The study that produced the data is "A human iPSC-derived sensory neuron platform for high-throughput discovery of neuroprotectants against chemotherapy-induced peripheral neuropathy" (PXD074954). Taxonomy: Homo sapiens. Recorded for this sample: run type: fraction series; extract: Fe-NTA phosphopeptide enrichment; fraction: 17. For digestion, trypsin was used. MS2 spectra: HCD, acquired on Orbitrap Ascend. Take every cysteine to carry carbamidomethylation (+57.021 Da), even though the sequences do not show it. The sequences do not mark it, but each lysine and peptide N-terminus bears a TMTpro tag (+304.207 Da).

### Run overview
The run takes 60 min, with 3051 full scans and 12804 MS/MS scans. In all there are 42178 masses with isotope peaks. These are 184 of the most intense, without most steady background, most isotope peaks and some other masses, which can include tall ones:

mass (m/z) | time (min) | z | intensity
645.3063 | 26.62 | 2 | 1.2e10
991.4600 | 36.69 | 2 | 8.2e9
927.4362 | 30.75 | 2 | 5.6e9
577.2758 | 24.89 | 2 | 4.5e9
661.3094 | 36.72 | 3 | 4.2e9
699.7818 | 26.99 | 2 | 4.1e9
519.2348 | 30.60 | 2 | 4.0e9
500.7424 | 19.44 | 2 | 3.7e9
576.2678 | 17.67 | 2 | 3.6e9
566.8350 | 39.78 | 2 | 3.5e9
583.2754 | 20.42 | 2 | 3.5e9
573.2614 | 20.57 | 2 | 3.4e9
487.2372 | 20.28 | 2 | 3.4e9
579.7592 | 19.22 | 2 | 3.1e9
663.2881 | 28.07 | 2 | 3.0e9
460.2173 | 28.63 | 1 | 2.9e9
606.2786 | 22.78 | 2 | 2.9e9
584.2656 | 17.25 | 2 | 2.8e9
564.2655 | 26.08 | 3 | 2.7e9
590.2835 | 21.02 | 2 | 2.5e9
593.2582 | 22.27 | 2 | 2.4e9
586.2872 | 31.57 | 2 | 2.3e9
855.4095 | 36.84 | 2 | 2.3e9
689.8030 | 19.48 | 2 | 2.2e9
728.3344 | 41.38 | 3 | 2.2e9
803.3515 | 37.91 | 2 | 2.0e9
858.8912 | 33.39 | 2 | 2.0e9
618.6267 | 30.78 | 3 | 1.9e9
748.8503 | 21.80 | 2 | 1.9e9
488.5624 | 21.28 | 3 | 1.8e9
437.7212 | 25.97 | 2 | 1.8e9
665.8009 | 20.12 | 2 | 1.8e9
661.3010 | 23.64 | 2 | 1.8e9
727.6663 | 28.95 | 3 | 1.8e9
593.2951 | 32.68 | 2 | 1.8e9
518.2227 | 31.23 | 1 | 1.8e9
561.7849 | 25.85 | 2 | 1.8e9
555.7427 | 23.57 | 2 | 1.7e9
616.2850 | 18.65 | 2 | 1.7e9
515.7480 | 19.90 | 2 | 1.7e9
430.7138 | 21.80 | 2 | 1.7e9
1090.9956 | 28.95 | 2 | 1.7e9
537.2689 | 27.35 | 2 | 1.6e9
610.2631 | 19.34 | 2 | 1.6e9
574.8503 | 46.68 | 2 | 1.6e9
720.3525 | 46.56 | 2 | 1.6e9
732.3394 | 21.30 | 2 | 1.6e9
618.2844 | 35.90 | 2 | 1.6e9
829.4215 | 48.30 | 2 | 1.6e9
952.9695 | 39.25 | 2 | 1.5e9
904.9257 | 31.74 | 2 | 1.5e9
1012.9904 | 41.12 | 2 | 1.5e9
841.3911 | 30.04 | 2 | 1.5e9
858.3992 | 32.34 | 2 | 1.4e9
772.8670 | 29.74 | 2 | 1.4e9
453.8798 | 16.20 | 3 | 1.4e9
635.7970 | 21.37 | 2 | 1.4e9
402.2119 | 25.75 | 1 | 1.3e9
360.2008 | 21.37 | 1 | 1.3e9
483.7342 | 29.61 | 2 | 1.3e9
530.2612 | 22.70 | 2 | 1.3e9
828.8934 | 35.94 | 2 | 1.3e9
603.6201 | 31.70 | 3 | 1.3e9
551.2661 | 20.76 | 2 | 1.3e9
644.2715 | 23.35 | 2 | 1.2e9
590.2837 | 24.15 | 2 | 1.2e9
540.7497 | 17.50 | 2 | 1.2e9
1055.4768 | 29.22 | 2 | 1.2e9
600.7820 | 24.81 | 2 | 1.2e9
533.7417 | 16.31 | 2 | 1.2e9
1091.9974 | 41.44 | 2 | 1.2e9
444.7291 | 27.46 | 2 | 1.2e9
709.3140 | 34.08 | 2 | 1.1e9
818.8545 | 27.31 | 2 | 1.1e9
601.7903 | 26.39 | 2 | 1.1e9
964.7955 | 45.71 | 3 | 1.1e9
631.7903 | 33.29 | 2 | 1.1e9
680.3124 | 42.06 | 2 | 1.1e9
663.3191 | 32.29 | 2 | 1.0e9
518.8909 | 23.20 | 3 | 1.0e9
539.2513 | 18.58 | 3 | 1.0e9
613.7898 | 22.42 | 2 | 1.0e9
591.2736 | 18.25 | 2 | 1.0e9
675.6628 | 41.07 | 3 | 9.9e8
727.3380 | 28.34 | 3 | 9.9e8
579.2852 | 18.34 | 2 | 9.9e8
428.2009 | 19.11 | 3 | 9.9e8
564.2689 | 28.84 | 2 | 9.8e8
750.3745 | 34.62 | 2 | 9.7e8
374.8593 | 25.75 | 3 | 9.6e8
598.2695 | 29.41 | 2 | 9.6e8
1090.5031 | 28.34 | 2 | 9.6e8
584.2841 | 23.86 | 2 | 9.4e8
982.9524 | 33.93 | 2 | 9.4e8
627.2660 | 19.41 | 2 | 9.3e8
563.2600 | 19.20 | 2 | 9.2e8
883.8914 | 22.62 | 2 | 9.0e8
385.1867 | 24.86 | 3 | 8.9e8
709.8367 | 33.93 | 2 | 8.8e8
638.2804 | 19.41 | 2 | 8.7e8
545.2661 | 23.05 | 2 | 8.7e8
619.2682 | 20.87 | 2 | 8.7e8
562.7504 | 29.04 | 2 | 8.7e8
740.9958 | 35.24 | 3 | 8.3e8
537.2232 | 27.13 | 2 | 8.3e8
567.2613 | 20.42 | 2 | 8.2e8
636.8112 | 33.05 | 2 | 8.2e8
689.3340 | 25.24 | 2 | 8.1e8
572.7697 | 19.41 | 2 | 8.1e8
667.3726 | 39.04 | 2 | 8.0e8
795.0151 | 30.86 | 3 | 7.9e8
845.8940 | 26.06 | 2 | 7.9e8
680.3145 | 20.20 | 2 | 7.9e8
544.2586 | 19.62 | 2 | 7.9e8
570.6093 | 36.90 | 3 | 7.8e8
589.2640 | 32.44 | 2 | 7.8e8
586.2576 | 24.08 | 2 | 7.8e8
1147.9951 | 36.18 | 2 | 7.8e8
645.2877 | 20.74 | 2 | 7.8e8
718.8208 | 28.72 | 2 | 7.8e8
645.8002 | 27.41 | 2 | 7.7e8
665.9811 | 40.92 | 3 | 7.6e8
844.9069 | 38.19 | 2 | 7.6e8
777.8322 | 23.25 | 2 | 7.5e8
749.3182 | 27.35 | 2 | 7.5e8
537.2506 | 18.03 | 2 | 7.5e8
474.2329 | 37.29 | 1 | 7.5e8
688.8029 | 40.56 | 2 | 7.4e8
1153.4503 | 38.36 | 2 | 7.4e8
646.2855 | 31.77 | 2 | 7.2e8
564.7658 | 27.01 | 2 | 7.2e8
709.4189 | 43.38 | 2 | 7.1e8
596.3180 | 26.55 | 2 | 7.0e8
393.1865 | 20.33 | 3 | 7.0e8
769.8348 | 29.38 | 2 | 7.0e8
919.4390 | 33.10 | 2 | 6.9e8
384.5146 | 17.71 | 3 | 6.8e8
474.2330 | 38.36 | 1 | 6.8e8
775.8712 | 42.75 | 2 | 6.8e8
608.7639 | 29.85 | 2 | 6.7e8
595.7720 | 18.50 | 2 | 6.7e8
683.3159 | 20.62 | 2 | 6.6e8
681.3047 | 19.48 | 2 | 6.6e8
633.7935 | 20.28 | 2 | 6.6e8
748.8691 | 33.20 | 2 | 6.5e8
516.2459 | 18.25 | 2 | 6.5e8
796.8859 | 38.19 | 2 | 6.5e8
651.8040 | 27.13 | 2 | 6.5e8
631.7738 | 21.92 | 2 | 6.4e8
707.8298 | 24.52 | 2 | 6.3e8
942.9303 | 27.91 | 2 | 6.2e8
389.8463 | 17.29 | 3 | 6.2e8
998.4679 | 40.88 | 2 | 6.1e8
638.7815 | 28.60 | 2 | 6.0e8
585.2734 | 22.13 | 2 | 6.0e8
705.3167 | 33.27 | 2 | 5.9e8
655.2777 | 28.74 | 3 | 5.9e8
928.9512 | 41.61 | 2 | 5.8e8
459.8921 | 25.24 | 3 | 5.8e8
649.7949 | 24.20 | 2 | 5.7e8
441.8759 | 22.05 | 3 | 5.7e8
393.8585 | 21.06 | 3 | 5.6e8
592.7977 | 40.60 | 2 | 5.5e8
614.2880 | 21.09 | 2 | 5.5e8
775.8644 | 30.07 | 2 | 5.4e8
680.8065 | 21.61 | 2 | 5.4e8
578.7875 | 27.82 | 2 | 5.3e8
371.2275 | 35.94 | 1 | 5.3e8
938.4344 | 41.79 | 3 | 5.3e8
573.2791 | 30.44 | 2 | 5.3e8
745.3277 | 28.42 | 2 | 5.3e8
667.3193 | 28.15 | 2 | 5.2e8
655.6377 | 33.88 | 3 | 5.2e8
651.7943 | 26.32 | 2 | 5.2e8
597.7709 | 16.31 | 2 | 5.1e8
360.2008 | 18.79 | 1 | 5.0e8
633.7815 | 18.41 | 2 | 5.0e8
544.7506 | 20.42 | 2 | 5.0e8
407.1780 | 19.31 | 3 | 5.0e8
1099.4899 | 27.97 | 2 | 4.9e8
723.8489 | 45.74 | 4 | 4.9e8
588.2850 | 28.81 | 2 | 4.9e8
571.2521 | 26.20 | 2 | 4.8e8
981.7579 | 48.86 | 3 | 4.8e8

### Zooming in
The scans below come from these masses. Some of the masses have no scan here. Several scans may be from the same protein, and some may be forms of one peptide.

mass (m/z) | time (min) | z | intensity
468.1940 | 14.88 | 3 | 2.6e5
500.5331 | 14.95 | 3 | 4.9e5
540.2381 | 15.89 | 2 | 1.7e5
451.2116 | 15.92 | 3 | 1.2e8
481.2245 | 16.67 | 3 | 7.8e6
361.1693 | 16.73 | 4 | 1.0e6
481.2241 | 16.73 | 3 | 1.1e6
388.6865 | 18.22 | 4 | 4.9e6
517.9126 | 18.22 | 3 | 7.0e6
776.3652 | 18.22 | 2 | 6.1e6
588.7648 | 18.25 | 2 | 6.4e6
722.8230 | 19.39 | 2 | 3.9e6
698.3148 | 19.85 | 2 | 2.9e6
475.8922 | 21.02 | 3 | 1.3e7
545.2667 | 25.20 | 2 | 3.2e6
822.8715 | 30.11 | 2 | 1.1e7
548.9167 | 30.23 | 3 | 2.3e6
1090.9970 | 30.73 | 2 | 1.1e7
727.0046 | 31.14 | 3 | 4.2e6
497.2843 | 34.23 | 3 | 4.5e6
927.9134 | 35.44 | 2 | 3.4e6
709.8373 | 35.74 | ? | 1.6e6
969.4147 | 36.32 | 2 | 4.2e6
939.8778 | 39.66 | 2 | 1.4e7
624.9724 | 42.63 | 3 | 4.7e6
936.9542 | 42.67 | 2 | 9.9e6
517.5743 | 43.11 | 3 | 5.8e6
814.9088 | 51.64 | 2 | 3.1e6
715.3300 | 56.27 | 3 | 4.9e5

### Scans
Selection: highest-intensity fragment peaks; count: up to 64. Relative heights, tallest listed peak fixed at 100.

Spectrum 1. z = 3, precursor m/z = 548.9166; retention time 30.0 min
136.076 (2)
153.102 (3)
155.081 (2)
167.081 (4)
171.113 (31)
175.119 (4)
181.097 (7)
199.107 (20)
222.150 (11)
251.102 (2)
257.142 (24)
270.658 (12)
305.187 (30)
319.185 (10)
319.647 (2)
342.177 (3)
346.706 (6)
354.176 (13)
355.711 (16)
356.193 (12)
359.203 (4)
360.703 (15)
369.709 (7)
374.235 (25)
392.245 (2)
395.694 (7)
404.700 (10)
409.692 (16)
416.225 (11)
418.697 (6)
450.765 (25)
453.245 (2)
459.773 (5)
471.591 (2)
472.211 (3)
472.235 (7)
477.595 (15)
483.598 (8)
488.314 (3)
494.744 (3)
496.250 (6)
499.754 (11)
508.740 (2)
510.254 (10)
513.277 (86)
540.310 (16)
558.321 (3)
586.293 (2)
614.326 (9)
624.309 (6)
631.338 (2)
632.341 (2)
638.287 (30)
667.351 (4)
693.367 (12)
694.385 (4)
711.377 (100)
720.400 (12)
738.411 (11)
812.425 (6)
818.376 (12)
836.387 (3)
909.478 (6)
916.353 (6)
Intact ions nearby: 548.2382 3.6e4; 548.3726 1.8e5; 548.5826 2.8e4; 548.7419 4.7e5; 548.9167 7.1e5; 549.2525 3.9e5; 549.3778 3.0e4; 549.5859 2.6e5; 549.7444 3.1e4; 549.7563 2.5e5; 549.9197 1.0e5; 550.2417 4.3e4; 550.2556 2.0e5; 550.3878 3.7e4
Marked peaks: internal-PG = 155.081, internal-PT-CO = 171.113, y1 = 175.119, internal-PT-H2O = 181.097, internal-PT = 199.107, y5^2 = 257.142, y3-NH3 = 342.177, y7^2 = 356.193, y3 = 359.203, y4 = 416.225, b1 = 472.211, y5-NH3 = 496.250, y5 = 513.277, y6 = 614.326, b3-H3PO4 = 638.287, y7-H2O = 693.367, y7 = 711.377, y8 = 812.425, b5-H3PO4 = 836.387, y9 = 909.478, b5-H2O = 916.353
Suggested sequence: S[+79.9663]PS[+79.9663]PTPTPGPSR 0.99
From: Histone H3-like centromeric protein A (CENPA, P49450)

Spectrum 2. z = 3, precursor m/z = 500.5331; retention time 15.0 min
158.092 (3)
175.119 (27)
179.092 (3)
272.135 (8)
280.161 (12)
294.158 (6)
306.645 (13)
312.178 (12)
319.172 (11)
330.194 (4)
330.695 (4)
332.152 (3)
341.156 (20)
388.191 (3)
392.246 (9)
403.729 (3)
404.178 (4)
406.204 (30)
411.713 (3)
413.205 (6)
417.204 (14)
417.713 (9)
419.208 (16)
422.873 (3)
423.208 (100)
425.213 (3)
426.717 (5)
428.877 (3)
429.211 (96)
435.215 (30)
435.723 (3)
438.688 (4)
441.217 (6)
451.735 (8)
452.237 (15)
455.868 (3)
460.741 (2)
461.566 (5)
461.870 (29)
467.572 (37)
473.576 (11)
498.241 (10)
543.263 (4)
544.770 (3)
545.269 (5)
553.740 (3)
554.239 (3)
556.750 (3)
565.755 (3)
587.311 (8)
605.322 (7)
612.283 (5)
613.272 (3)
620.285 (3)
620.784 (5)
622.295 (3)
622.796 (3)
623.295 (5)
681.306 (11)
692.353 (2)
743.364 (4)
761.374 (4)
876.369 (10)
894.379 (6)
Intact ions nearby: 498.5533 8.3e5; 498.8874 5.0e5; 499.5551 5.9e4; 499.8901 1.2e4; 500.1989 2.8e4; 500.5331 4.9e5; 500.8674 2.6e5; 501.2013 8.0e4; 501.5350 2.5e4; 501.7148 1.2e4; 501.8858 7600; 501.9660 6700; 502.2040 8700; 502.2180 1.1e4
Marked peaks: y1-NH3 = 158.092, y1 = 175.119, y5^2 = 272.135, y6-H3PO4^2 = 306.645, y3 = 319.172, y4-H2O = 388.191, b1 = 392.246, y4 = 406.204, y5 = 543.263, b4-H3PO4 = 605.322, y6-H3PO4 = 612.283, b5-H3PO4 = 692.353
Suggested sequence: SS[+79.9663]SGSS[+79.9663]HSGSR 0.45; else SSS[+79.9663]GSS[+79.9663]HSGSR 0.35; else SSSGS[+79.9663]S[+79.9663]HSGSR 0.15
From: Zinc finger Ran-binding domain-containing protein 2 (ZRANB2, O95218)

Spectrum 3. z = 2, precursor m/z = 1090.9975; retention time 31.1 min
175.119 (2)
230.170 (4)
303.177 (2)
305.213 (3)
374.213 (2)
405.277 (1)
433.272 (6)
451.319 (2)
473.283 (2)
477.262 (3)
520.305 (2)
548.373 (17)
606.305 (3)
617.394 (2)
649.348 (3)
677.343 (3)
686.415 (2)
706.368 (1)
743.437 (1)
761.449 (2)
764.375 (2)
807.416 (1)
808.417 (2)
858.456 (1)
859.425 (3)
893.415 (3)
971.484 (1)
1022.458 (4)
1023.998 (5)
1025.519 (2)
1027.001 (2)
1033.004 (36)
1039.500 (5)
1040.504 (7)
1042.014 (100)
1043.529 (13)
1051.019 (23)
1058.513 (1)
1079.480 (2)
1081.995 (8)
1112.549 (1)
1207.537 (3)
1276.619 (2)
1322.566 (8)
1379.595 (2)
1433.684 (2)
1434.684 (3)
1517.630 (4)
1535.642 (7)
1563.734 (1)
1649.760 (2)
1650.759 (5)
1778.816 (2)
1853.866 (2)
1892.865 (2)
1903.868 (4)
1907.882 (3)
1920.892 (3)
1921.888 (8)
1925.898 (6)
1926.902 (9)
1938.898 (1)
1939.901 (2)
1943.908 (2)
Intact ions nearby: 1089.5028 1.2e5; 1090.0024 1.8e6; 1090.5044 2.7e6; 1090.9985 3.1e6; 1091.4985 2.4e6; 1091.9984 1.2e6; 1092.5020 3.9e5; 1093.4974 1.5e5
Marked peaks: y1 = 175.119, y3 = 303.177, whole tag = 305.213, y4 = 374.213, a1 = 405.277, b1 = 433.272, y5 = 473.283, b2 = 520.305, b3 = 649.348, b4 = 706.368, b5 = 807.416, b5+i = 808.417, y8 = 859.425, b7-H2O = 1039.500, b7-H2O+i = 1040.504, b16-H3PO4 = 1907.882
Suggested sequence: QSEGTYSPS[+79.9663]QQ[+0.9840]EVAGAR selected as M+1 0.45; else QSEGTYSPS[+79.9663]Q[+0.9840]QEVAGAR selected as M+1 0.45
From: Protein crumbs homolog 2 (CRB2, Q5IJ48)
Apparently also in the isolation window: GDEASEEGQNGS[+79.9663]SPK (2+, m/z 1090.50): y1 = 451.319, b2 = 477.262, y2 = 548.373, b3 = 606.305, b4 = 677.343, b5 = 764.375, b6 = 893.415, b7 = 1022.458, b8 = 1079.480, b9 = 1207.537

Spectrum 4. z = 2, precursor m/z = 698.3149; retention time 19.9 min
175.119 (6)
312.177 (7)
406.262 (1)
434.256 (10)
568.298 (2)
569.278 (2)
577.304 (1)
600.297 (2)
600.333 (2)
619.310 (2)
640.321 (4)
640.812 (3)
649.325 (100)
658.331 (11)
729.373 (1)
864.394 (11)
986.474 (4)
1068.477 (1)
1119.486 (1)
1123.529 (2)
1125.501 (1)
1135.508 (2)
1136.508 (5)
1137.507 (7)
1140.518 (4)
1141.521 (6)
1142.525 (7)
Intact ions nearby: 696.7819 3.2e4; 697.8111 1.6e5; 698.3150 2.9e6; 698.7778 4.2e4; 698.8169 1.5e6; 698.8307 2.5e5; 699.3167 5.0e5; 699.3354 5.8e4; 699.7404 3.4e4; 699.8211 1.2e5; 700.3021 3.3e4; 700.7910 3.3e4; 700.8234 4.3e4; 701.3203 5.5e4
Marked peaks: y1 = 175.119, y2 = 312.177, a1 = 406.262, b1 = 434.256, y4 = 569.278, b3-H3PO4 = 600.333, p-H3PO4^2 = 649.325, b4-H3PO4 = 729.373, y7-H3PO4 = 864.394, b6-H3PO4 = 986.474, b7-H3PO4 = 1123.529
Suggested sequence: EPS[+79.9663]EQEHR 0.99
From: Smad nuclear-interacting protein 1 (SNIP1, Q8TAD8)

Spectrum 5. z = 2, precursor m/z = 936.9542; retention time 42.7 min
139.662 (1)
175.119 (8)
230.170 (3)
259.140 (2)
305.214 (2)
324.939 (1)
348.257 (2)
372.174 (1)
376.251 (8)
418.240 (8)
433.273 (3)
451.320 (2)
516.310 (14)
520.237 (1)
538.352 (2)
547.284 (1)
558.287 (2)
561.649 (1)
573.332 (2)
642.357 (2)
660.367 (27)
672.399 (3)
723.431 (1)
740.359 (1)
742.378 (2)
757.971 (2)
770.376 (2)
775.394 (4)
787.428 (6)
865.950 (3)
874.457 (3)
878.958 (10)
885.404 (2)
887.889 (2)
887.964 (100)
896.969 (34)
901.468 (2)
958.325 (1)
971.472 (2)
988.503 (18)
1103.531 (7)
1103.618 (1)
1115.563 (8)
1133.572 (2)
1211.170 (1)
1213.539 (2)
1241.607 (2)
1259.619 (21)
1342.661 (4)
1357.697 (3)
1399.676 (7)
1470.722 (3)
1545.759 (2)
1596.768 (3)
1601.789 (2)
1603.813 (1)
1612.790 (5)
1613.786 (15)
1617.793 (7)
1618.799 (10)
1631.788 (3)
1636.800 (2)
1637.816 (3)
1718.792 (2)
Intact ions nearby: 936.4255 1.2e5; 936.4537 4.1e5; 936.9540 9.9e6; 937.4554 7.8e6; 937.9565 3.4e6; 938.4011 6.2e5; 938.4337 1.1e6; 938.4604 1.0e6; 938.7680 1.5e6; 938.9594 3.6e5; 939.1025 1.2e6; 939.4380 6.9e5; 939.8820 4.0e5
Marked peaks: y1 = 175.119, y2-NH3 = 259.140, whole tag = 305.214, a1 = 348.257, b1 = 376.251, y4 = 418.240, b2 = 433.273, b3-H3PO4 = 516.310, y5 = 547.284, b4-H3PO4 = 573.332, y6-H2O = 642.357, y6 = 660.367, b5-H3PO4 = 672.399, a5 = 742.378, b5 = 770.376, y7 = 775.394, b6-H3PO4 = 787.428, y8 = 874.457, b6 = 885.404, p-H3PO4^2 = 887.964, b7-H3PO4 = 901.468, y9-NH3 = 971.472, y9 = 988.503, y10 = 1103.531, b9-H3PO4 = 1115.563, b9 = 1213.539, y12-H2O = 1241.607, y12 = 1259.619, y13-H3PO4 = 1342.661, b11-H3PO4 = 1357.697, y14-H3PO4 = 1399.676
Suggested sequence: AGT[+79.9663]GVDNVDLEAATR 0.99
From: D-3-phosphoglycerate dehydrogenase (PHGDH, O43175)

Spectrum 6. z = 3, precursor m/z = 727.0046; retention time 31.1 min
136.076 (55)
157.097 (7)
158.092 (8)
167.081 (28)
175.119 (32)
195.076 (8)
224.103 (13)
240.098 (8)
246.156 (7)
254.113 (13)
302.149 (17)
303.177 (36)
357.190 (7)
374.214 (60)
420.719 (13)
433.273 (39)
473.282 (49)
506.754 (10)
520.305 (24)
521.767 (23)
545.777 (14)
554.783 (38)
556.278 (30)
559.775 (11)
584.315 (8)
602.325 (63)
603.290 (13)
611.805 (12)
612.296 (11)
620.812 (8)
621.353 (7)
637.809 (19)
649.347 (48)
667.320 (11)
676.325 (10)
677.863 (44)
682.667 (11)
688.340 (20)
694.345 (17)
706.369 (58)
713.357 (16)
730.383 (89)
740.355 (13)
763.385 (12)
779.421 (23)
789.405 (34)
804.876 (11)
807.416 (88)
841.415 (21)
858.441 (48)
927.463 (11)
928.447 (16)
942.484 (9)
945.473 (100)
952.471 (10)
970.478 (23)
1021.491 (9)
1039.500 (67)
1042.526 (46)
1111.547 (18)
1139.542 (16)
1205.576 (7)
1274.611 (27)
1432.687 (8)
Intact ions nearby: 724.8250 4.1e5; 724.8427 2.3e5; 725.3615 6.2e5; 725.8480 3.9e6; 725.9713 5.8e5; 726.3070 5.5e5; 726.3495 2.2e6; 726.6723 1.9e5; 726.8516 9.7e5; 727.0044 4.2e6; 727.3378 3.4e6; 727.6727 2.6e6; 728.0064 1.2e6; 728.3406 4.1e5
Marked peaks: imm Y = 136.076, y1-NH3 = 158.092, y1 = 175.119, y2 = 246.156, y3 = 303.177, y4-NH3 = 357.190, y4 = 374.214, y8-H2O^2 = 420.719, b1 = 433.273, y5 = 473.282, b2 = 520.305, y10^2 = 521.767, y11-H3PO4^2 = 556.278, y6-H2O = 584.315, y6 = 602.325, a3 = 621.353, y12-H3PO4^2 = 637.809, b3 = 649.347, p-H3PO4^3 = 694.345, b4 = 706.369, y7-NH3 = 713.357, y7 = 730.383, a5 = 779.421, b5-H2O = 789.405, b5 = 807.416, y8-NH3 = 841.415, y8 = 858.441, y9-H2O = 927.463, y9-NH3 = 928.447, a6 = 942.484, y9 = 945.473, b6-H2O = 952.471, b6 = 970.478, b7-H3PO4 = 1039.500, y10 = 1042.526, y11-H3PO4 = 1111.547, y12-H3PO4 = 1274.611, y14-H3PO4 = 1432.687
Suggested sequence: QSEGTYS[+79.9663]PSQQEVAGAR 0.99
From: Protein crumbs homolog 2 (CRB2, Q5IJ48)

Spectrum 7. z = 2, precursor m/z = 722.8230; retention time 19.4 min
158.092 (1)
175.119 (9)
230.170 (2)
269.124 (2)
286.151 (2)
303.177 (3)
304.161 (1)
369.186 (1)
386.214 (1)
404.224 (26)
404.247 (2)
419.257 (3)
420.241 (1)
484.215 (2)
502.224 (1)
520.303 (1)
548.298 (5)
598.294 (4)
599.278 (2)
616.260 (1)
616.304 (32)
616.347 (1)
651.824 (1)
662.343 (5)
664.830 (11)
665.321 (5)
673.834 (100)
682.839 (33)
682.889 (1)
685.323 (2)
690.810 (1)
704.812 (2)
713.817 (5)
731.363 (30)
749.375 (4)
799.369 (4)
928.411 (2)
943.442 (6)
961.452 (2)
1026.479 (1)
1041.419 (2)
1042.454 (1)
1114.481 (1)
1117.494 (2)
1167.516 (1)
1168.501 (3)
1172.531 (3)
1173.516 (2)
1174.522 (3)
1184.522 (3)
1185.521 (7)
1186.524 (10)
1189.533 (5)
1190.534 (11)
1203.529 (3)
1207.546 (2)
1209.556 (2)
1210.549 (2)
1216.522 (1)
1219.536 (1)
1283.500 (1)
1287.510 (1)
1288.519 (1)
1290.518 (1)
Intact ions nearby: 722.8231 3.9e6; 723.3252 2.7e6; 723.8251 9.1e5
Marked peaks: y1-NH3 = 158.092, y1 = 175.119, y2-NH3 = 286.151, y2 = 303.177, y3-H2O = 386.214, y3 = 404.224, b1 = 419.257, y4-NH3 = 502.224, a2 = 520.303, b2 = 548.298, y5-H2O = 598.294, y5-NH3 = 599.278, y5 = 616.304, b3 = 662.343, p-H3PO4^2 = 673.834, y6-H3PO4 = 685.323, p-H2O^2 = 713.817, b4-H3PO4 = 731.363, y7-H3PO4 = 799.369, y8-H3PO4 = 928.411, b6-H3PO4 = 943.442, b6 = 1041.419
Suggested sequence: NENS[+79.9663]PDTQR 0.99
From: Band 4.1-like protein 4A (EPB41L4A, Q9HCS5)

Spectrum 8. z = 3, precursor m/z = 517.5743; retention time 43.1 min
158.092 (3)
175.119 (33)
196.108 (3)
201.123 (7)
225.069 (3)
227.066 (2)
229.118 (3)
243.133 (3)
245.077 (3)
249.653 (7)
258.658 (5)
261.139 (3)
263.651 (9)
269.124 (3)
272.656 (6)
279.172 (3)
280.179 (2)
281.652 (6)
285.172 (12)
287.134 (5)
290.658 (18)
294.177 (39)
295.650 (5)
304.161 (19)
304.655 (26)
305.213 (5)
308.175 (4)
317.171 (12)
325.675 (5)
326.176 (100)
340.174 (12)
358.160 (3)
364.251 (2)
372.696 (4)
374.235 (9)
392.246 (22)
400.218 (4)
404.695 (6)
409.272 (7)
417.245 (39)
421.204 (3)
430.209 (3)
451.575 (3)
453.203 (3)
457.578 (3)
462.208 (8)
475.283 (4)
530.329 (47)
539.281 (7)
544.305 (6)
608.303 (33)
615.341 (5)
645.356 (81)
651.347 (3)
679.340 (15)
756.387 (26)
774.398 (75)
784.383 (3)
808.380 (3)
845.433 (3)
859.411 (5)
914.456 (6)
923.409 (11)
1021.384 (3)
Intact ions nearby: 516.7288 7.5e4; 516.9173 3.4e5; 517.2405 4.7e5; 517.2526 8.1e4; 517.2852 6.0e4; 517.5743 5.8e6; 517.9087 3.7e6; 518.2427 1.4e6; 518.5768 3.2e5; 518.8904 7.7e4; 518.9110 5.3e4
Marked peaks: y1-NH3 = 158.092, y1 = 175.119, internal-DL-CO = 201.123, internal-ED-H2O = 227.066, internal-DL = 229.118, internal-LE = 243.133, internal-ED = 245.077, y2-NH3 = 287.134, y2 = 304.161, whole tag = 305.213, internal-EDL = 358.160, a1 = 364.251, b1 = 392.246, y3-NH3 = 400.218, y3 = 417.245, b2-CH4SO = 475.283, y4 = 530.329, b2 = 539.281, b3-H3PO4 = 608.303, y5 = 645.356, b4-H3PO4 = 679.340, y6-H2O = 756.387, y6 = 774.398, b5-H3PO4 = 808.380, y7 = 845.433, y8-H3PO4 = 914.456, b6-H3PO4 = 923.409, b6 = 1021.384
Suggested sequence: SM[+15.9949]S[+79.9663]AEDLLER 0.95
From: Protein Shroom3 (SHROOM3, Q8TF72)

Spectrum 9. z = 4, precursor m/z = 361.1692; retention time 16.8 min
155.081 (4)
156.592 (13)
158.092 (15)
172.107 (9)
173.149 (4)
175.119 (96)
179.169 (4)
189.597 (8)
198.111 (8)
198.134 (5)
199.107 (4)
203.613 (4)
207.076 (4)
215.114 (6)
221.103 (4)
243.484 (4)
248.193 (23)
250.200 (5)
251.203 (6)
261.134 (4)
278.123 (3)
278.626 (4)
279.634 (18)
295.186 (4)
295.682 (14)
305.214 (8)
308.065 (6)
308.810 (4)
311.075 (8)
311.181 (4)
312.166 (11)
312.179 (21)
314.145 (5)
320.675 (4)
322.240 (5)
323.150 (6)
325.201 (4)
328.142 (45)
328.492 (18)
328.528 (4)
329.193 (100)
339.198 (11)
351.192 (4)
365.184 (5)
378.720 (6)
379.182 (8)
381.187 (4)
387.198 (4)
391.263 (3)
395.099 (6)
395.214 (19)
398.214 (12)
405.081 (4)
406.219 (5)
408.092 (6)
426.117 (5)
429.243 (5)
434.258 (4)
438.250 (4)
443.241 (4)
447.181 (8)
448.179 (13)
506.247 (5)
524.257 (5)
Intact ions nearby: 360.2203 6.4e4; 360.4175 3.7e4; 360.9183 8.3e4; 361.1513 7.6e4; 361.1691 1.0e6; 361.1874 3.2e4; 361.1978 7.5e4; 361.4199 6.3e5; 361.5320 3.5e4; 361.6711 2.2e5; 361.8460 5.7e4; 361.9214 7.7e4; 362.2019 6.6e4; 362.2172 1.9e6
Marked peaks: y2^2 = 156.592, y1-NH3 = 158.092, y1 = 175.119, b2^2 = 295.682, whole tag = 305.214, y2 = 312.179, b4-H3PO4^2 = 378.720, b3^2 = 379.182, y3-CH4SO = 395.214, b1 = 434.258, b5-H3PO4^2 = 443.241, y4-CH4SO = 524.257
Suggested sequence: ERS[+79.9663]PEM[+15.9949]HR 0.99
From: Transmembrane and coiled-coil domains protein 2 (TMCC2, O75069)

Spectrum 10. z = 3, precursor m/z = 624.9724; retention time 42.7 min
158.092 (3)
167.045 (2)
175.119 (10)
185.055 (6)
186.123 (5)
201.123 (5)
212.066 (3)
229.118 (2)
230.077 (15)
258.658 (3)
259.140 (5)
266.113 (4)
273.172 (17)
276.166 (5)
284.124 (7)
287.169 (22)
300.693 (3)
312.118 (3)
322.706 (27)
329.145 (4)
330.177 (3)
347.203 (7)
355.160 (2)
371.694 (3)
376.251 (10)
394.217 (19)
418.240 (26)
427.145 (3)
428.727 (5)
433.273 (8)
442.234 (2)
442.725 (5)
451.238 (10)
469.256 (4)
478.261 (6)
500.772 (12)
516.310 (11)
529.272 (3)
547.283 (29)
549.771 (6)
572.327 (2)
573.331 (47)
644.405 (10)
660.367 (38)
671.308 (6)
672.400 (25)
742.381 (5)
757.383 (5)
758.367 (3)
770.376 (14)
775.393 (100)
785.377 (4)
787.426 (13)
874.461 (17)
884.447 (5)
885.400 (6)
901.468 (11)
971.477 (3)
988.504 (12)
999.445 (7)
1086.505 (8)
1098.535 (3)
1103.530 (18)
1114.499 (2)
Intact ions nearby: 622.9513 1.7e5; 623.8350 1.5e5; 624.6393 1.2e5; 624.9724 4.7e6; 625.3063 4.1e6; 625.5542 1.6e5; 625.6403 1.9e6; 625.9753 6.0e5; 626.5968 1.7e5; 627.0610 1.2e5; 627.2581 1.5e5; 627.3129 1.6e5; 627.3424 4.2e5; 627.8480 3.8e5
Same neutral mass as scan 5, in a different charge state and at about the same time. Recurring here: scan 5's y1, y4, y5, y6, y7, y8, y9 and y10.
Marked peaks: y1-NH3 = 158.092, y1 = 175.119, internal-DL-CO = 201.123, internal-DL = 229.118, internal-DN = 230.077, y2-NH3 = 259.140, y2 = 276.166, internal-VDN = 329.145, y3-NH3 = 330.177, y3 = 347.203, b1 = 376.251, y4 = 418.240, y8-H2O^2 = 428.727, b2 = 433.273, b3-H3PO4 = 516.310, y5-H2O = 529.272, y5 = 547.283, b4-H3PO4 = 573.331, y6 = 660.367, b4 = 671.308, b5-H3PO4 = 672.400, a5 = 742.381, y7-H2O = 757.383, y7-NH3 = 758.367, b5 = 770.376, y7 = 775.393, b6-H3PO4 = 787.426, y8 = 874.461, b6 = 885.400, b7-H3PO4 = 901.468, y9-NH3 = 971.477, y9 = 988.504, b7 = 999.445, y10-NH3 = 1086.505, y10 = 1103.530
Suggested sequence: AGT[+79.9663]GVDNVDLEAATR 0.99
From: D-3-phosphoglycerate dehydrogenase (PHGDH, O43175)

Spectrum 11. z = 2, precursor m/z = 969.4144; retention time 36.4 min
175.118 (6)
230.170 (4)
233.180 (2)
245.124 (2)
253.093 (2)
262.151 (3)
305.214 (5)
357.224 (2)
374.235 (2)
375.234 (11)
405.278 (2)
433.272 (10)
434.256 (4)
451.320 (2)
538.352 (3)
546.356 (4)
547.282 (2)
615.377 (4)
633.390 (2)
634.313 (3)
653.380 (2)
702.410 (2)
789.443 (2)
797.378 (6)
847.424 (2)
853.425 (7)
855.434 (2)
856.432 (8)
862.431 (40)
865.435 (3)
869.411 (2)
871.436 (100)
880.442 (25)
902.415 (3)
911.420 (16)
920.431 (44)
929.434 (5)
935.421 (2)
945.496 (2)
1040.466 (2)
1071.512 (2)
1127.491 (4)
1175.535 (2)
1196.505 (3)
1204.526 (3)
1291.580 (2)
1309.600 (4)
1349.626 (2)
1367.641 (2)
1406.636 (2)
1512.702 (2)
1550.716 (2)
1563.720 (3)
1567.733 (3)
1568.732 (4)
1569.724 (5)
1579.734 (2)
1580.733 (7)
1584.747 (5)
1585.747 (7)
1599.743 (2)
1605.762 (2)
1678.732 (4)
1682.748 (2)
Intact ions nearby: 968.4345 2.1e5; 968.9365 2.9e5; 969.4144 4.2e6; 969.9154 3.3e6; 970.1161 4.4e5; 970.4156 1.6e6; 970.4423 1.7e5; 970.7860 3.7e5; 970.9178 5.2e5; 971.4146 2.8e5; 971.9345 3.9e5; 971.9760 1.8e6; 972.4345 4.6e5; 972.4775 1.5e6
Marked peaks: y1 = 175.118, y2-NH3 = 245.124, y2 = 262.151, whole tag = 305.214, y3-H2O = 357.224, y3 = 375.234, a1 = 405.278, b1 = 433.272, b2 = 546.356, y5 = 547.282, b3-H3PO4 = 615.377, y6 = 634.313, b4-H3PO4 = 702.410, b5-H3PO4 = 789.443, y7 = 797.378, b5-H2O = 869.411, p-H3PO4^2 = 920.431, y10-H3PO4 = 1040.466, y11-H3PO4 = 1127.491
Suggested sequence: QLS[+79.9663]SSSS[+79.9663]YSGDISR 0.40; else QLS[+79.9663]SSS[+79.9663]SYSGDISR 0.30; else QLSS[+79.9663]SSS[+79.9663]YSGDISR 0.10; else QLSS[+79.9663]SS[+79.9663]SYSGDISR 0.10
From: Multidrug resistance-associated protein 1 (ABCC1, P33527)

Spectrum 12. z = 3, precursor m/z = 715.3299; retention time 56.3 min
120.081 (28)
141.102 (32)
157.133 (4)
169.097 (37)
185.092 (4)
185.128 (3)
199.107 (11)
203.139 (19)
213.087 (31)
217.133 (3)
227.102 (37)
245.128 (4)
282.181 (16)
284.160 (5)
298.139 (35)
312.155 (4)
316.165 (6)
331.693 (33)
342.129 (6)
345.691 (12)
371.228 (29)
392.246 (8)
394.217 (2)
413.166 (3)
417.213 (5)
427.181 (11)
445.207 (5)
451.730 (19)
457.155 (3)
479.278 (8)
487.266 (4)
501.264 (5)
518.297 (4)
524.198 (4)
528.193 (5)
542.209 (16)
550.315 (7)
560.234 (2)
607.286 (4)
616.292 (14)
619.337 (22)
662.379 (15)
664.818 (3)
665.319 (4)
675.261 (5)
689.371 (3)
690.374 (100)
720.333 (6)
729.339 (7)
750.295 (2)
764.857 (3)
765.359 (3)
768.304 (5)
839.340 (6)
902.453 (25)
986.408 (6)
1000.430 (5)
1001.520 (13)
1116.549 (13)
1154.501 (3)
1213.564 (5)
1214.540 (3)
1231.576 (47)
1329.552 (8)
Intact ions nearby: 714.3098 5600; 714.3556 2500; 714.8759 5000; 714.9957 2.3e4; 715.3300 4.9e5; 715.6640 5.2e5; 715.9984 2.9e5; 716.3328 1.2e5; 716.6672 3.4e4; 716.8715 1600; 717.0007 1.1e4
Marked peaks: imm F = 120.081, internal-AP-CO = 141.102, internal-AP = 169.097, internal-PD-CO = 185.092, y2-H2O = 185.128, internal-PE-CO = 199.107, y2 = 203.139, internal-PD = 213.087, internal-FP-CO = 217.133, internal-PE = 227.102, internal-FP = 245.128, internal-PAL = 282.181, internal-PEA = 298.139, internal-PDV = 312.155, internal-AFP = 316.165, internal-DPE = 342.129, y4 = 371.228, b1 = 392.246, internal-DPEA = 413.166, internal-PDVD = 427.181, internal-PEAF = 445.207, internal-DDPE = 457.155, b2 = 479.278, y5 = 518.297, internal-PDVDD = 542.209, b3 = 550.315, b4-H3PO4 = 619.337, b5-H3PO4 = 690.374, b7-H3PO4 = 902.453, b7 = 1000.430, b8-H3PO4 = 1001.520, b9-H3PO4 = 1116.549, b10-H3PO4 = 1231.576, b10 = 1329.552
Suggested sequence: SSAS[+79.9663]APDVDDPEAFPALA 0.99
From: SERPINE1 mRNA-binding protein 1 (SERBP1, Q8NC51)

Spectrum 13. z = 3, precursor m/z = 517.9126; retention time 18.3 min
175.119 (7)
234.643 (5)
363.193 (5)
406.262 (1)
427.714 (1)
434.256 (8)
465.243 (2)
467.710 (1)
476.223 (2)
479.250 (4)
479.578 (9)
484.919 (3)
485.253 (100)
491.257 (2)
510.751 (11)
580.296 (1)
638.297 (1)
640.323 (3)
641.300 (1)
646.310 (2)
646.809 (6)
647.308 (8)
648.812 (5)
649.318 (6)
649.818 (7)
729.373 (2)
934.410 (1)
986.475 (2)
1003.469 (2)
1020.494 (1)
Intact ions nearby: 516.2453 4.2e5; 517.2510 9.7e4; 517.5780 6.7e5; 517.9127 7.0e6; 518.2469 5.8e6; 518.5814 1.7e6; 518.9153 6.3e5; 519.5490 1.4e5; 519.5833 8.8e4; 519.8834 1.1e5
Marked peaks: y1 = 175.119, y3^2 = 234.643, y5^2 = 363.193, a1 = 406.262, y6^2 = 427.714, b1 = 434.256, p-H3PO4^3 = 485.253, y8-H3PO4^2 = 510.751, y4-NH3 = 580.296, b8-H3PO4^2 = 640.323, b4-H3PO4 = 729.373, b6-H3PO4 = 986.475, y8-H3PO4 = 1020.494
Suggested sequence: EPS[+79.9663]EQEHRR 0.99
From: Smad nuclear-interacting protein 1 (SNIP1, Q8TAD8)

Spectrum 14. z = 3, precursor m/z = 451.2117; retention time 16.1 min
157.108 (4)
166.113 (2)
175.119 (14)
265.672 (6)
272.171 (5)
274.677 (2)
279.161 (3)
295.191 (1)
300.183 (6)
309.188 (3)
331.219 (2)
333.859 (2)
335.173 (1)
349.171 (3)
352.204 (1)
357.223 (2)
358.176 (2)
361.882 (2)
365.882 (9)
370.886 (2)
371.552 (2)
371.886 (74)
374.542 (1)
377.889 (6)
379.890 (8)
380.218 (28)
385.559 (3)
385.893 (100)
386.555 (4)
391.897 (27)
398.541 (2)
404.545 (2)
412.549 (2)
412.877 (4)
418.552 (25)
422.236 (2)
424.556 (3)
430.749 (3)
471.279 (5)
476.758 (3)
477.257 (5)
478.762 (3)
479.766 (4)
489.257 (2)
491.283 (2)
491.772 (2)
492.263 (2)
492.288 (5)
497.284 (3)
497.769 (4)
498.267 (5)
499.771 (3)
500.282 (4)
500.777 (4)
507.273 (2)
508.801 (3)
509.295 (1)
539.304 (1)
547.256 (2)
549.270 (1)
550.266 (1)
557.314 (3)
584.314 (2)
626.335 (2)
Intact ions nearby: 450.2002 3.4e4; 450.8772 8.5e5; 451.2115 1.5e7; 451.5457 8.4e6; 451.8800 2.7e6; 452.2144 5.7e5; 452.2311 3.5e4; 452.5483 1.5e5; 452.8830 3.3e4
Marked peaks: y1-H2O = 157.108, y2^2 = 166.113, y1 = 175.119, b2-H3PO4^2 = 265.672, y4^2 = 279.161, y2 = 331.219, b3-H3PO4^2 = 349.171, p-H3PO4^3 = 418.552, y4-H2O = 539.304, y4 = 557.314, y5-H3PO4 = 626.335
Suggested sequence: S[+79.9663]RS[+79.9663]PERR 0.90
From: Zinc finger Ran-binding domain-containing protein 2 (ZRANB2, O95218)

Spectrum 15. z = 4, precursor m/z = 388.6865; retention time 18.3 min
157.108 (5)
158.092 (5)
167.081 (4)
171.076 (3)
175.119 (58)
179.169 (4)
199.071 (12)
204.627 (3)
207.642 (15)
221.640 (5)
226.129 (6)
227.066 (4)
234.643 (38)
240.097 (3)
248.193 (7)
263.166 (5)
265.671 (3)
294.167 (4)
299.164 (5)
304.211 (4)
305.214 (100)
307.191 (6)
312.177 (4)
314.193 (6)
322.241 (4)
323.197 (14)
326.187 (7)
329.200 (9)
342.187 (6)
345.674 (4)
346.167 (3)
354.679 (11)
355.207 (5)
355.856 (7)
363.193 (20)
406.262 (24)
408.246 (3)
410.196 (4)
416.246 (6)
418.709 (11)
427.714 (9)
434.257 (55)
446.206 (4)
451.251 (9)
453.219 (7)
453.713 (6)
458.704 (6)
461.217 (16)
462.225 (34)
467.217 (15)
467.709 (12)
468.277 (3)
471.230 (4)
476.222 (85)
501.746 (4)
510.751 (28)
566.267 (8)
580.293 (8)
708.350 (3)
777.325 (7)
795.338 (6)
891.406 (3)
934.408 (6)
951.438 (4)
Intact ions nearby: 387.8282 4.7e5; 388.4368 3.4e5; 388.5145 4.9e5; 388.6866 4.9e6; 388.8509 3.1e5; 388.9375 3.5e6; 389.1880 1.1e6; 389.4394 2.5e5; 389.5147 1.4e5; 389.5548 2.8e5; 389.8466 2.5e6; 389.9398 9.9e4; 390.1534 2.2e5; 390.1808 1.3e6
The same neutral mass as scan 13, in a different charge state and at about the same time. Recurring here: scan 13's b1, y1, y3^2, y5^2 and y6^2.
Marked peaks: y1-H2O = 157.108, y1-NH3 = 158.092, y1 = 175.119, y3-NH3^2 = 226.129, y3^2 = 234.643, internal-HR = 294.167, y4^2 = 299.164, whole tag = 305.214, y2-NH3 = 314.193, y5-NH3^2 = 354.679, y5^2 = 363.193, a1 = 406.262, y6-H2O^2 = 418.709, y6^2 = 427.714, b1 = 434.257, y3-NH3 = 451.251, y7-H3PO4^2 = 462.225, y3 = 468.277, y8-H3PO4^2 = 510.751, y4-NH3 = 580.293, y5-NH3 = 708.350
Suggested sequence: EPS[+79.9663]EQEHRR 0.99
From: Smad nuclear-interacting protein 1 (SNIP1, Q8TAD8)

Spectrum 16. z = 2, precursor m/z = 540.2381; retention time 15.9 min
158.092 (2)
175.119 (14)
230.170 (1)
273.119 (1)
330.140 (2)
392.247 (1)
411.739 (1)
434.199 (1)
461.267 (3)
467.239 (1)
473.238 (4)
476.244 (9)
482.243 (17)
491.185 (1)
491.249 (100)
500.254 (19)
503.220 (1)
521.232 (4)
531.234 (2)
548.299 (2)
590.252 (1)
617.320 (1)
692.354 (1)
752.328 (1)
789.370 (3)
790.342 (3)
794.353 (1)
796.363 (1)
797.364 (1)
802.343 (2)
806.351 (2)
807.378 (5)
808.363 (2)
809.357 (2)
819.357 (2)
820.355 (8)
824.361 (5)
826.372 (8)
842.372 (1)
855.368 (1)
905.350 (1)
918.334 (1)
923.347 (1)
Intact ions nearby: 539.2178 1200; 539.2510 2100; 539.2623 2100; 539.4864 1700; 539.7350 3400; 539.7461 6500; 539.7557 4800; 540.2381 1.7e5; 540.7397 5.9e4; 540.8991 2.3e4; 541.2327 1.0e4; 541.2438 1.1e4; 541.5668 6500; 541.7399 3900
Marked peaks: y1-NH3 = 158.092, y1 = 175.119, y2-NH3 = 273.119, y3-NH3 = 330.140, b1 = 392.247, y4 = 434.199, b2-H3PO4 = 461.267, p-H3PO4^2 = 491.249, y5-H2O = 503.220, y5 = 521.232, p-H2O^2 = 531.234, b3-H3PO4 = 548.299, y6-H3PO4 = 590.252, b5-H3PO4 = 692.354, b6-H3PO4 = 807.378, b6 = 905.350
Suggested sequence: SS[+79.9663]SSGDR 0.95
From: Zinc finger Ran-binding domain-containing protein 2 (ZRANB2, O95218)

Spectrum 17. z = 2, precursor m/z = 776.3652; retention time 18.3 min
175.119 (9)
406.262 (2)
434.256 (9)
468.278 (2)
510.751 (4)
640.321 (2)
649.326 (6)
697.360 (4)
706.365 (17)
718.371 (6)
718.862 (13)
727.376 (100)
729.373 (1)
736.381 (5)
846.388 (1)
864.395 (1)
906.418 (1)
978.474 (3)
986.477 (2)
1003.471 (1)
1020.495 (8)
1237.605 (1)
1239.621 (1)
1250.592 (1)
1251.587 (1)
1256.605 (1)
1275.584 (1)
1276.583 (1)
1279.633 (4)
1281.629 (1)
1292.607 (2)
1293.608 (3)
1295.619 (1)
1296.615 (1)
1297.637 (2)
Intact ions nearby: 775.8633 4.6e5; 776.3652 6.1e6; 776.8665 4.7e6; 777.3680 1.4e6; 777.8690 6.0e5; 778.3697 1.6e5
Same neutral mass as scan 15, in a different charge state and at about the same time. Shared peaks include that scan's b1, y1 and y3.
Marked peaks: y1 = 175.119, a1 = 406.262, b1 = 434.256, y3 = 468.278, y8-H3PO4^2 = 510.751, b8-H3PO4^2 = 640.321, p-H3PO4^2 = 727.376, b4-H3PO4 = 729.373, b6-H3PO4 = 986.477, y8-H3PO4 = 1020.495, b8-H3PO4 = 1279.633
Suggested sequence: EPS[+79.9663]EQEHRR 0.99
From: Smad nuclear-interacting protein 1 (SNIP1, Q8TAD8)

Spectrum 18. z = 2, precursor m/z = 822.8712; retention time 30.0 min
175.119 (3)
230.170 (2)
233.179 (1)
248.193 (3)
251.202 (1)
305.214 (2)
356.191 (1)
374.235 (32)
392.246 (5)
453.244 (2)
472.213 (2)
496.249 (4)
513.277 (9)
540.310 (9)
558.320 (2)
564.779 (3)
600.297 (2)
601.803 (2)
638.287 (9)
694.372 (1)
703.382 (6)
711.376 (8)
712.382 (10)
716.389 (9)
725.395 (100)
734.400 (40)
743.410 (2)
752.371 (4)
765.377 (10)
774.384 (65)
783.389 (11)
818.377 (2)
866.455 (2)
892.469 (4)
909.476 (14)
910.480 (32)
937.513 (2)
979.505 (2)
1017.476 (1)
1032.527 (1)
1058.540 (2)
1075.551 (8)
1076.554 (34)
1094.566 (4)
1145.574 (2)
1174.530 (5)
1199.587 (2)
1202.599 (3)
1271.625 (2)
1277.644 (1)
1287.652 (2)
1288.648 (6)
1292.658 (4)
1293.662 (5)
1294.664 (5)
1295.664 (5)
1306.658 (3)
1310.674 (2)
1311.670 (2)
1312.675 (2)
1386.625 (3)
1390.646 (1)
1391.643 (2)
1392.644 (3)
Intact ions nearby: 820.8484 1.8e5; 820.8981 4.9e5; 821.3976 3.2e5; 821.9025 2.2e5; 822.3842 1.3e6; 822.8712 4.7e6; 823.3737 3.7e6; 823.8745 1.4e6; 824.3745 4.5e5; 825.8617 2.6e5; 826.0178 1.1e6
Same neutral mass as scan 1, in a different charge state and at about the same time. Recurring here: that scan's b1, y1, y5, y7, y7^2 and y9.
Marked peaks: y1 = 175.119, whole tag = 305.214, y7^2 = 356.191, b1 = 472.213, y5-NH3 = 496.249, y5 = 513.277, b3-H3PO4 = 638.287, y7 = 711.376, y9 = 909.476, y11-H3PO4 = 1075.551
Suggested sequence: S[+79.9663]PS[+79.9663]PTPTPGPSR 0.90
From: Histone H3-like centromeric protein A (CENPA, P49450)

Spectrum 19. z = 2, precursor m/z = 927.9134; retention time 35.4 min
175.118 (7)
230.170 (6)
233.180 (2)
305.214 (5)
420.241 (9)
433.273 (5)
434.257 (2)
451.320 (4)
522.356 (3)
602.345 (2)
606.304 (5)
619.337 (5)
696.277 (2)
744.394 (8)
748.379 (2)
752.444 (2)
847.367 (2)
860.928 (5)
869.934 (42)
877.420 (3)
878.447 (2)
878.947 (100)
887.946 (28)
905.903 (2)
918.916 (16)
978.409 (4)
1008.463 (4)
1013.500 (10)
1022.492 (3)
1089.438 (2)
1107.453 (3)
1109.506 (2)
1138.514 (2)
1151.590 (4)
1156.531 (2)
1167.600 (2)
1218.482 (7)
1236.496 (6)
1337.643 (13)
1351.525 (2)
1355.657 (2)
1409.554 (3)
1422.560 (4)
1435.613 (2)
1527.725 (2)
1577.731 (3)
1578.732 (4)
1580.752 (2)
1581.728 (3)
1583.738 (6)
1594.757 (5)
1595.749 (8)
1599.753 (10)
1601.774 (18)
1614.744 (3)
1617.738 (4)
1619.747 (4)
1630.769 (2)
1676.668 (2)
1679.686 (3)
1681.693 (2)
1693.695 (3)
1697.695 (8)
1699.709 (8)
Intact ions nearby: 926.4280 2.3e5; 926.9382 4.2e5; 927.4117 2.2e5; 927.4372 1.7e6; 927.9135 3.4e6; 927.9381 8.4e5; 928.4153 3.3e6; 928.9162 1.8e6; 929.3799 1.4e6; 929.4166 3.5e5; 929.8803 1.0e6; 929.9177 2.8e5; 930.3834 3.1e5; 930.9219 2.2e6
Marked peaks: y1 = 175.118, whole tag = 305.214, b1 = 433.273, b3 = 619.337, b4 = 748.379, y7 = 847.367, b5 = 877.420, p-H2O^2 = 918.916, y8 = 978.409, b6 = 1008.463, y9-H2O = 1089.438, y9 = 1107.453, b7 = 1109.506, y10-H2O = 1218.482, y10 = 1236.496, y11 = 1351.525, b9 = 1409.554, y12 = 1422.560
Suggested sequence: QADEEMTGY[+79.9663]VATR 0.99
From: Mitogen-activated protein kinase 11 (MAPK11, Q15759)

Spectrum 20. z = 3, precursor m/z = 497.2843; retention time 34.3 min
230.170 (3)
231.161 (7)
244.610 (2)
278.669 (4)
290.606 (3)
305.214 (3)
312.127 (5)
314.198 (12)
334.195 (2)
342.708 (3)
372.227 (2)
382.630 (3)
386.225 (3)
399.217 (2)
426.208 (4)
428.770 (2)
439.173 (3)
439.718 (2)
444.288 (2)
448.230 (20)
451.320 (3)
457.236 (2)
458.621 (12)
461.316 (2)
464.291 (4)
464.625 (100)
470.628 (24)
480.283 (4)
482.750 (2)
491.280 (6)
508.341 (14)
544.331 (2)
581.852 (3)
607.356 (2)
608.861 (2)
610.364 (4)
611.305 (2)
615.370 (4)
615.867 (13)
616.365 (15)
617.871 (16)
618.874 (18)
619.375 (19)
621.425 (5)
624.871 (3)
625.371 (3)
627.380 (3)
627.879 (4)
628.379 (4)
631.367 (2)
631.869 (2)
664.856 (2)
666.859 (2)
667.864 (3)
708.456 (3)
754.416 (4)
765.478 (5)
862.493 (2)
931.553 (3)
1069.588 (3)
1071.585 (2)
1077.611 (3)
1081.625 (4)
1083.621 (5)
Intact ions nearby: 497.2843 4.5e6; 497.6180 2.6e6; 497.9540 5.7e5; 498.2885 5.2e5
Marked peaks: b1^2 = 231.161, whole tag = 305.214, b3-H3PO4^2 = 314.198, b4-H3PO4^2 = 342.708, b5-H3PO4^2 = 386.225, b5-H2O^2 = 426.208, y1 = 451.320, b1 = 461.316, p-H3PO4^3 = 464.625, b6-H2O^2 = 482.750, p-H2O^3 = 491.280, y2 = 508.341, y3 = 621.425, y4 = 708.456, y5 = 765.478, y7-H3PO4 = 931.553
Suggested sequence: RPS[+79.9663]GSLGK 0.99
From: G-protein coupled receptor family C group 5 member B (GPRC5B, Q9NZH0)

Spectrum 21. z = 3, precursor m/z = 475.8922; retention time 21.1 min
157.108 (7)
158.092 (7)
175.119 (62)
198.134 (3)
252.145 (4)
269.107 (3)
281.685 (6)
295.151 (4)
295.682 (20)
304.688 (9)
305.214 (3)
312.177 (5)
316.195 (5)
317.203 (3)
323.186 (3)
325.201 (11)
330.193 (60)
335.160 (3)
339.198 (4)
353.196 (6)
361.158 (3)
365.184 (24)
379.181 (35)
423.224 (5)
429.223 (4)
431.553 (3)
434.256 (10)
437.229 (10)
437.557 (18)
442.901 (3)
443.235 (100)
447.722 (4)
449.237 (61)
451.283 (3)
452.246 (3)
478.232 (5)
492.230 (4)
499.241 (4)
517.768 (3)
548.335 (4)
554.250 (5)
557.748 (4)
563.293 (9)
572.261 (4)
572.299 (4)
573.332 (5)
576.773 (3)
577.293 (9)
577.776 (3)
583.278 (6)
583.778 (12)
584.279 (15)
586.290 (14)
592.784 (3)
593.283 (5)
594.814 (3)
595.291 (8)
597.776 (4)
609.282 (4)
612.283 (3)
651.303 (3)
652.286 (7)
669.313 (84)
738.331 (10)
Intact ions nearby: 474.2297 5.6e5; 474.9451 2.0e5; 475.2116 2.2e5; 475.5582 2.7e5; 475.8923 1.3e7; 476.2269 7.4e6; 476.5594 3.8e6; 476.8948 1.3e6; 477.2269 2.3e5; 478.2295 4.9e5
Against scan 9, the neutral mass is about 15.99 Da lighter. Shared peaks include that scan's b1, b2^2, b3^2, y1 and y2.
Marked peaks: y1-H2O = 157.108, y1-NH3 = 158.092, y1 = 175.119, internal-MH = 269.107, y2-NH3 = 295.151, b2^2 = 295.682, whole tag = 305.214, y2 = 312.177, b3-H3PO4^2 = 330.193, y5^2 = 335.160, b3^2 = 379.181, b1 = 434.256, p-H3PO4^3 = 443.235, y7-H3PO4^2 = 447.722, b5^2 = 492.230, y4-H2O = 554.250, b6^2 = 557.748, y4 = 572.261, b2-NH3 = 573.332, b7-H3PO4^2 = 577.293, y5-H2O = 651.303, y5-NH3 = 652.286, y5 = 669.313, y6-H3PO4 = 738.331
Suggested sequence: ERS[+79.9663]PEMHR 0.99
From: Transmembrane and coiled-coil domains protein 2 (TMCC2, O75069)

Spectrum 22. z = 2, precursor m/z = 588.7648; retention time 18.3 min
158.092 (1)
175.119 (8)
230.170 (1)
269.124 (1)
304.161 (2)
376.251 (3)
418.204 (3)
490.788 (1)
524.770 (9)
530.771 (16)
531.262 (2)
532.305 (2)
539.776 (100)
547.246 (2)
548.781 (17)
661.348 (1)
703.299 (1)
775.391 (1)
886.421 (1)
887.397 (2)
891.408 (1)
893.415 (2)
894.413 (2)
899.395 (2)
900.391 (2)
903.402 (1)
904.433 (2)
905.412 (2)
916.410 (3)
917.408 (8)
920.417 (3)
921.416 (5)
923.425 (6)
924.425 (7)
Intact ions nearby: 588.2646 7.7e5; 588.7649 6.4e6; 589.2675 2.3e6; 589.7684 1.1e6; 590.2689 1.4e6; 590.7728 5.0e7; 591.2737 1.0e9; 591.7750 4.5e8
Marked peaks: y1-NH3 = 158.092, y1 = 175.119, y2 = 304.161, b1 = 376.251, y3 = 418.204, b3-H3PO4 = 532.305, p-H3PO4^2 = 539.776, y4 = 547.246, b4-H3PO4 = 661.348, y6-H3PO4 = 703.299, b5-H3PO4 = 775.391, b6-H3PO4 = 904.433
Suggested sequence: ASS[+79.9663]ENER 0.55; else AS[+79.9663]SENER 0.40
From: UV radiation resistance-associated gene protein (UVRAG, Q9P2Y5)

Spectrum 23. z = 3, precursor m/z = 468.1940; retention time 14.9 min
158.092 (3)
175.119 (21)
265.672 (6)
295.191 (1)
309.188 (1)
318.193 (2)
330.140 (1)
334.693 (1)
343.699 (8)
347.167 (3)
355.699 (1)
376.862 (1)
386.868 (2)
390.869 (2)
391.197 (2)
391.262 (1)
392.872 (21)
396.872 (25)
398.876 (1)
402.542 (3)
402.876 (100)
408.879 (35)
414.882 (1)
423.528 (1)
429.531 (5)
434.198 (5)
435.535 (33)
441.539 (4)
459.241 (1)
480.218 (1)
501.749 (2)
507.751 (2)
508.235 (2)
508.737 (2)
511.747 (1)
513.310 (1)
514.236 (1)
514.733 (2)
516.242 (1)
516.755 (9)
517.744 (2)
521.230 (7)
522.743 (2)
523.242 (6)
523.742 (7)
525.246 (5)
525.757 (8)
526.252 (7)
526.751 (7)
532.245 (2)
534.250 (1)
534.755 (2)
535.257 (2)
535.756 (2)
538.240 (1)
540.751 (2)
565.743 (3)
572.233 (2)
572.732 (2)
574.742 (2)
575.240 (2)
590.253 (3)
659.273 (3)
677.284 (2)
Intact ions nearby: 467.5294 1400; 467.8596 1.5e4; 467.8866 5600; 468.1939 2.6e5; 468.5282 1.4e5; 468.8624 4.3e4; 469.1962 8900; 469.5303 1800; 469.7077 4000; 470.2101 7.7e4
Against scan 16, this peptide measures about 323.10 Da heavier. Shared peaks include that scan's y1, y4 and y5.
Marked peaks: y1-NH3 = 158.092, y1 = 175.119, b2-H3PO4^2 = 265.672, b3-H3PO4^2 = 309.188, y3-NH3 = 330.140, y3 = 347.167, y4 = 434.198, p-H3PO4^3 = 435.535, b7-H3PO4^2 = 508.235, b7-H3PO4^2+i = 508.737, y5 = 521.230, b8-H3PO4^2 = 565.743, y6-H3PO4 = 590.253, y7-H3PO4 = 677.284
Suggested sequence: S[+79.9663]RSS[+79.9663]SSGDR 0.85; else S[+79.9663]RS[+79.9663]SSSGDR 0.10
From: Zinc finger Ran-binding domain-containing protein 2 (ZRANB2, O95218)

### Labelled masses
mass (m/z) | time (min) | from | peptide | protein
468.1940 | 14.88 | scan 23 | S[+79.9663]RSS[+79.9663]SSGDR (site uncertain) | ZRANB2
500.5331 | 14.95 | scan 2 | SS[+79.9663]SGSS[+79.9663]HSGSR (site uncertain) | ZRANB2
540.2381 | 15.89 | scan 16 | SS[+79.9663]SSGDR | ZRANB2
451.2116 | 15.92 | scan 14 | S[+79.9663]RS[+79.9663]PERR | ZRANB2
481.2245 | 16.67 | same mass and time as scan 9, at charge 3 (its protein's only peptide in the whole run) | ERS[+79.9663]PEM[+15.9949]HR | TMCC2 (rests on one peptide)
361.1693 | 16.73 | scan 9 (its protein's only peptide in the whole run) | ERS[+79.9663]PEM[+15.9949]HR | TMCC2 (rests on one peptide)
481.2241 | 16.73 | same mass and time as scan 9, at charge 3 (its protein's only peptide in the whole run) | ERS[+79.9663]PEM[+15.9949]HR | TMCC2 (rests on one peptide)
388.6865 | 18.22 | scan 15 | EPS[+79.9663]EQEHRR | SNIP1
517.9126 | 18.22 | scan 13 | EPS[+79.9663]EQEHRR | SNIP1
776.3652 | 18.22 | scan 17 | EPS[+79.9663]EQEHRR | SNIP1
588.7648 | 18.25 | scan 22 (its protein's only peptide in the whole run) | ASS[+79.9663]ENER (site uncertain) | UVRAG (rests on one peptide)
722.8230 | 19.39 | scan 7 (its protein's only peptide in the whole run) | NENS[+79.9663]PDTQR | EPB41L4A (rests on one peptide)
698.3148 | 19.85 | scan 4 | EPS[+79.9663]EQEHR | SNIP1
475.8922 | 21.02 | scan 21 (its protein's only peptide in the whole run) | ERS[+79.9663]PEMHR | TMCC2 (rests on one peptide)
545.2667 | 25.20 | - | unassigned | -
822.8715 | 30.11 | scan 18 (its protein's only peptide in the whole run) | S[+79.9663]PS[+79.9663]PTPTPGPSR | CENPA (rests on one peptide)
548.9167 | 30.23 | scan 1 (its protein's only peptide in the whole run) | S[+79.9663]PS[+79.9663]PTPTPGPSR | CENPA (rests on one peptide)
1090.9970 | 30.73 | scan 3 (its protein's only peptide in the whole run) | QSEGTYSPS[+79.9663]QQ[+0.9840]EVAGAR selected as M+1 (uncertain) | CRB2 (rests on one peptide)
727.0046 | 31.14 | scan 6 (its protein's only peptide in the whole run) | QSEGTYS[+79.9663]PSQQEVAGAR | CRB2 (rests on one peptide)
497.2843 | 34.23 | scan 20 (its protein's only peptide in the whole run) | RPS[+79.9663]GSLGK | GPRC5B (rests on one peptide)
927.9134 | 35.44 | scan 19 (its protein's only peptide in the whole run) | QADEEMTGY[+79.9663]VATR | MAPK11 (rests on one peptide)
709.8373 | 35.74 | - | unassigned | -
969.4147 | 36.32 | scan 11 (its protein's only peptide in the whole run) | QLS[+79.9663]SSSS[+79.9663]YSGDISR (site uncertain) | ABCC1 (rests on one peptide)
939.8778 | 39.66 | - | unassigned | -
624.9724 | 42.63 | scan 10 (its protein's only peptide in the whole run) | AGT[+79.9663]GVDNVDLEAATR | PHGDH (rests on one peptide)
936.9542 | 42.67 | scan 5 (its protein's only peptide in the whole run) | AGT[+79.9663]GVDNVDLEAATR | PHGDH (rests on one peptide)
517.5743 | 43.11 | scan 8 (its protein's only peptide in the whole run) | SM[+15.9949]S[+79.9663]AEDLLER | SHROOM3 (rests on one peptide)
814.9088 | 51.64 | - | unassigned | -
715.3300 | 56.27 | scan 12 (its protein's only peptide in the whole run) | SSAS[+79.9663]APDVDDPEAFPALA | SERBP1 (rests on one peptide)

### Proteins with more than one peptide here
- Scans 2, 14, 16 and 23: 4 peptides of Zinc finger Ran-binding domain-containing protein 2 (ZRANB2, O95218). These scans cover residues 290-298, 305-311 and 314-324 of its 330 residues.
- Scans 4, 13, 15 and 17: 2 peptides of Smad nuclear-interacting protein 1 (SNIP1, Q8TAD8). These scans cover residues 126-134 of its 396 residues.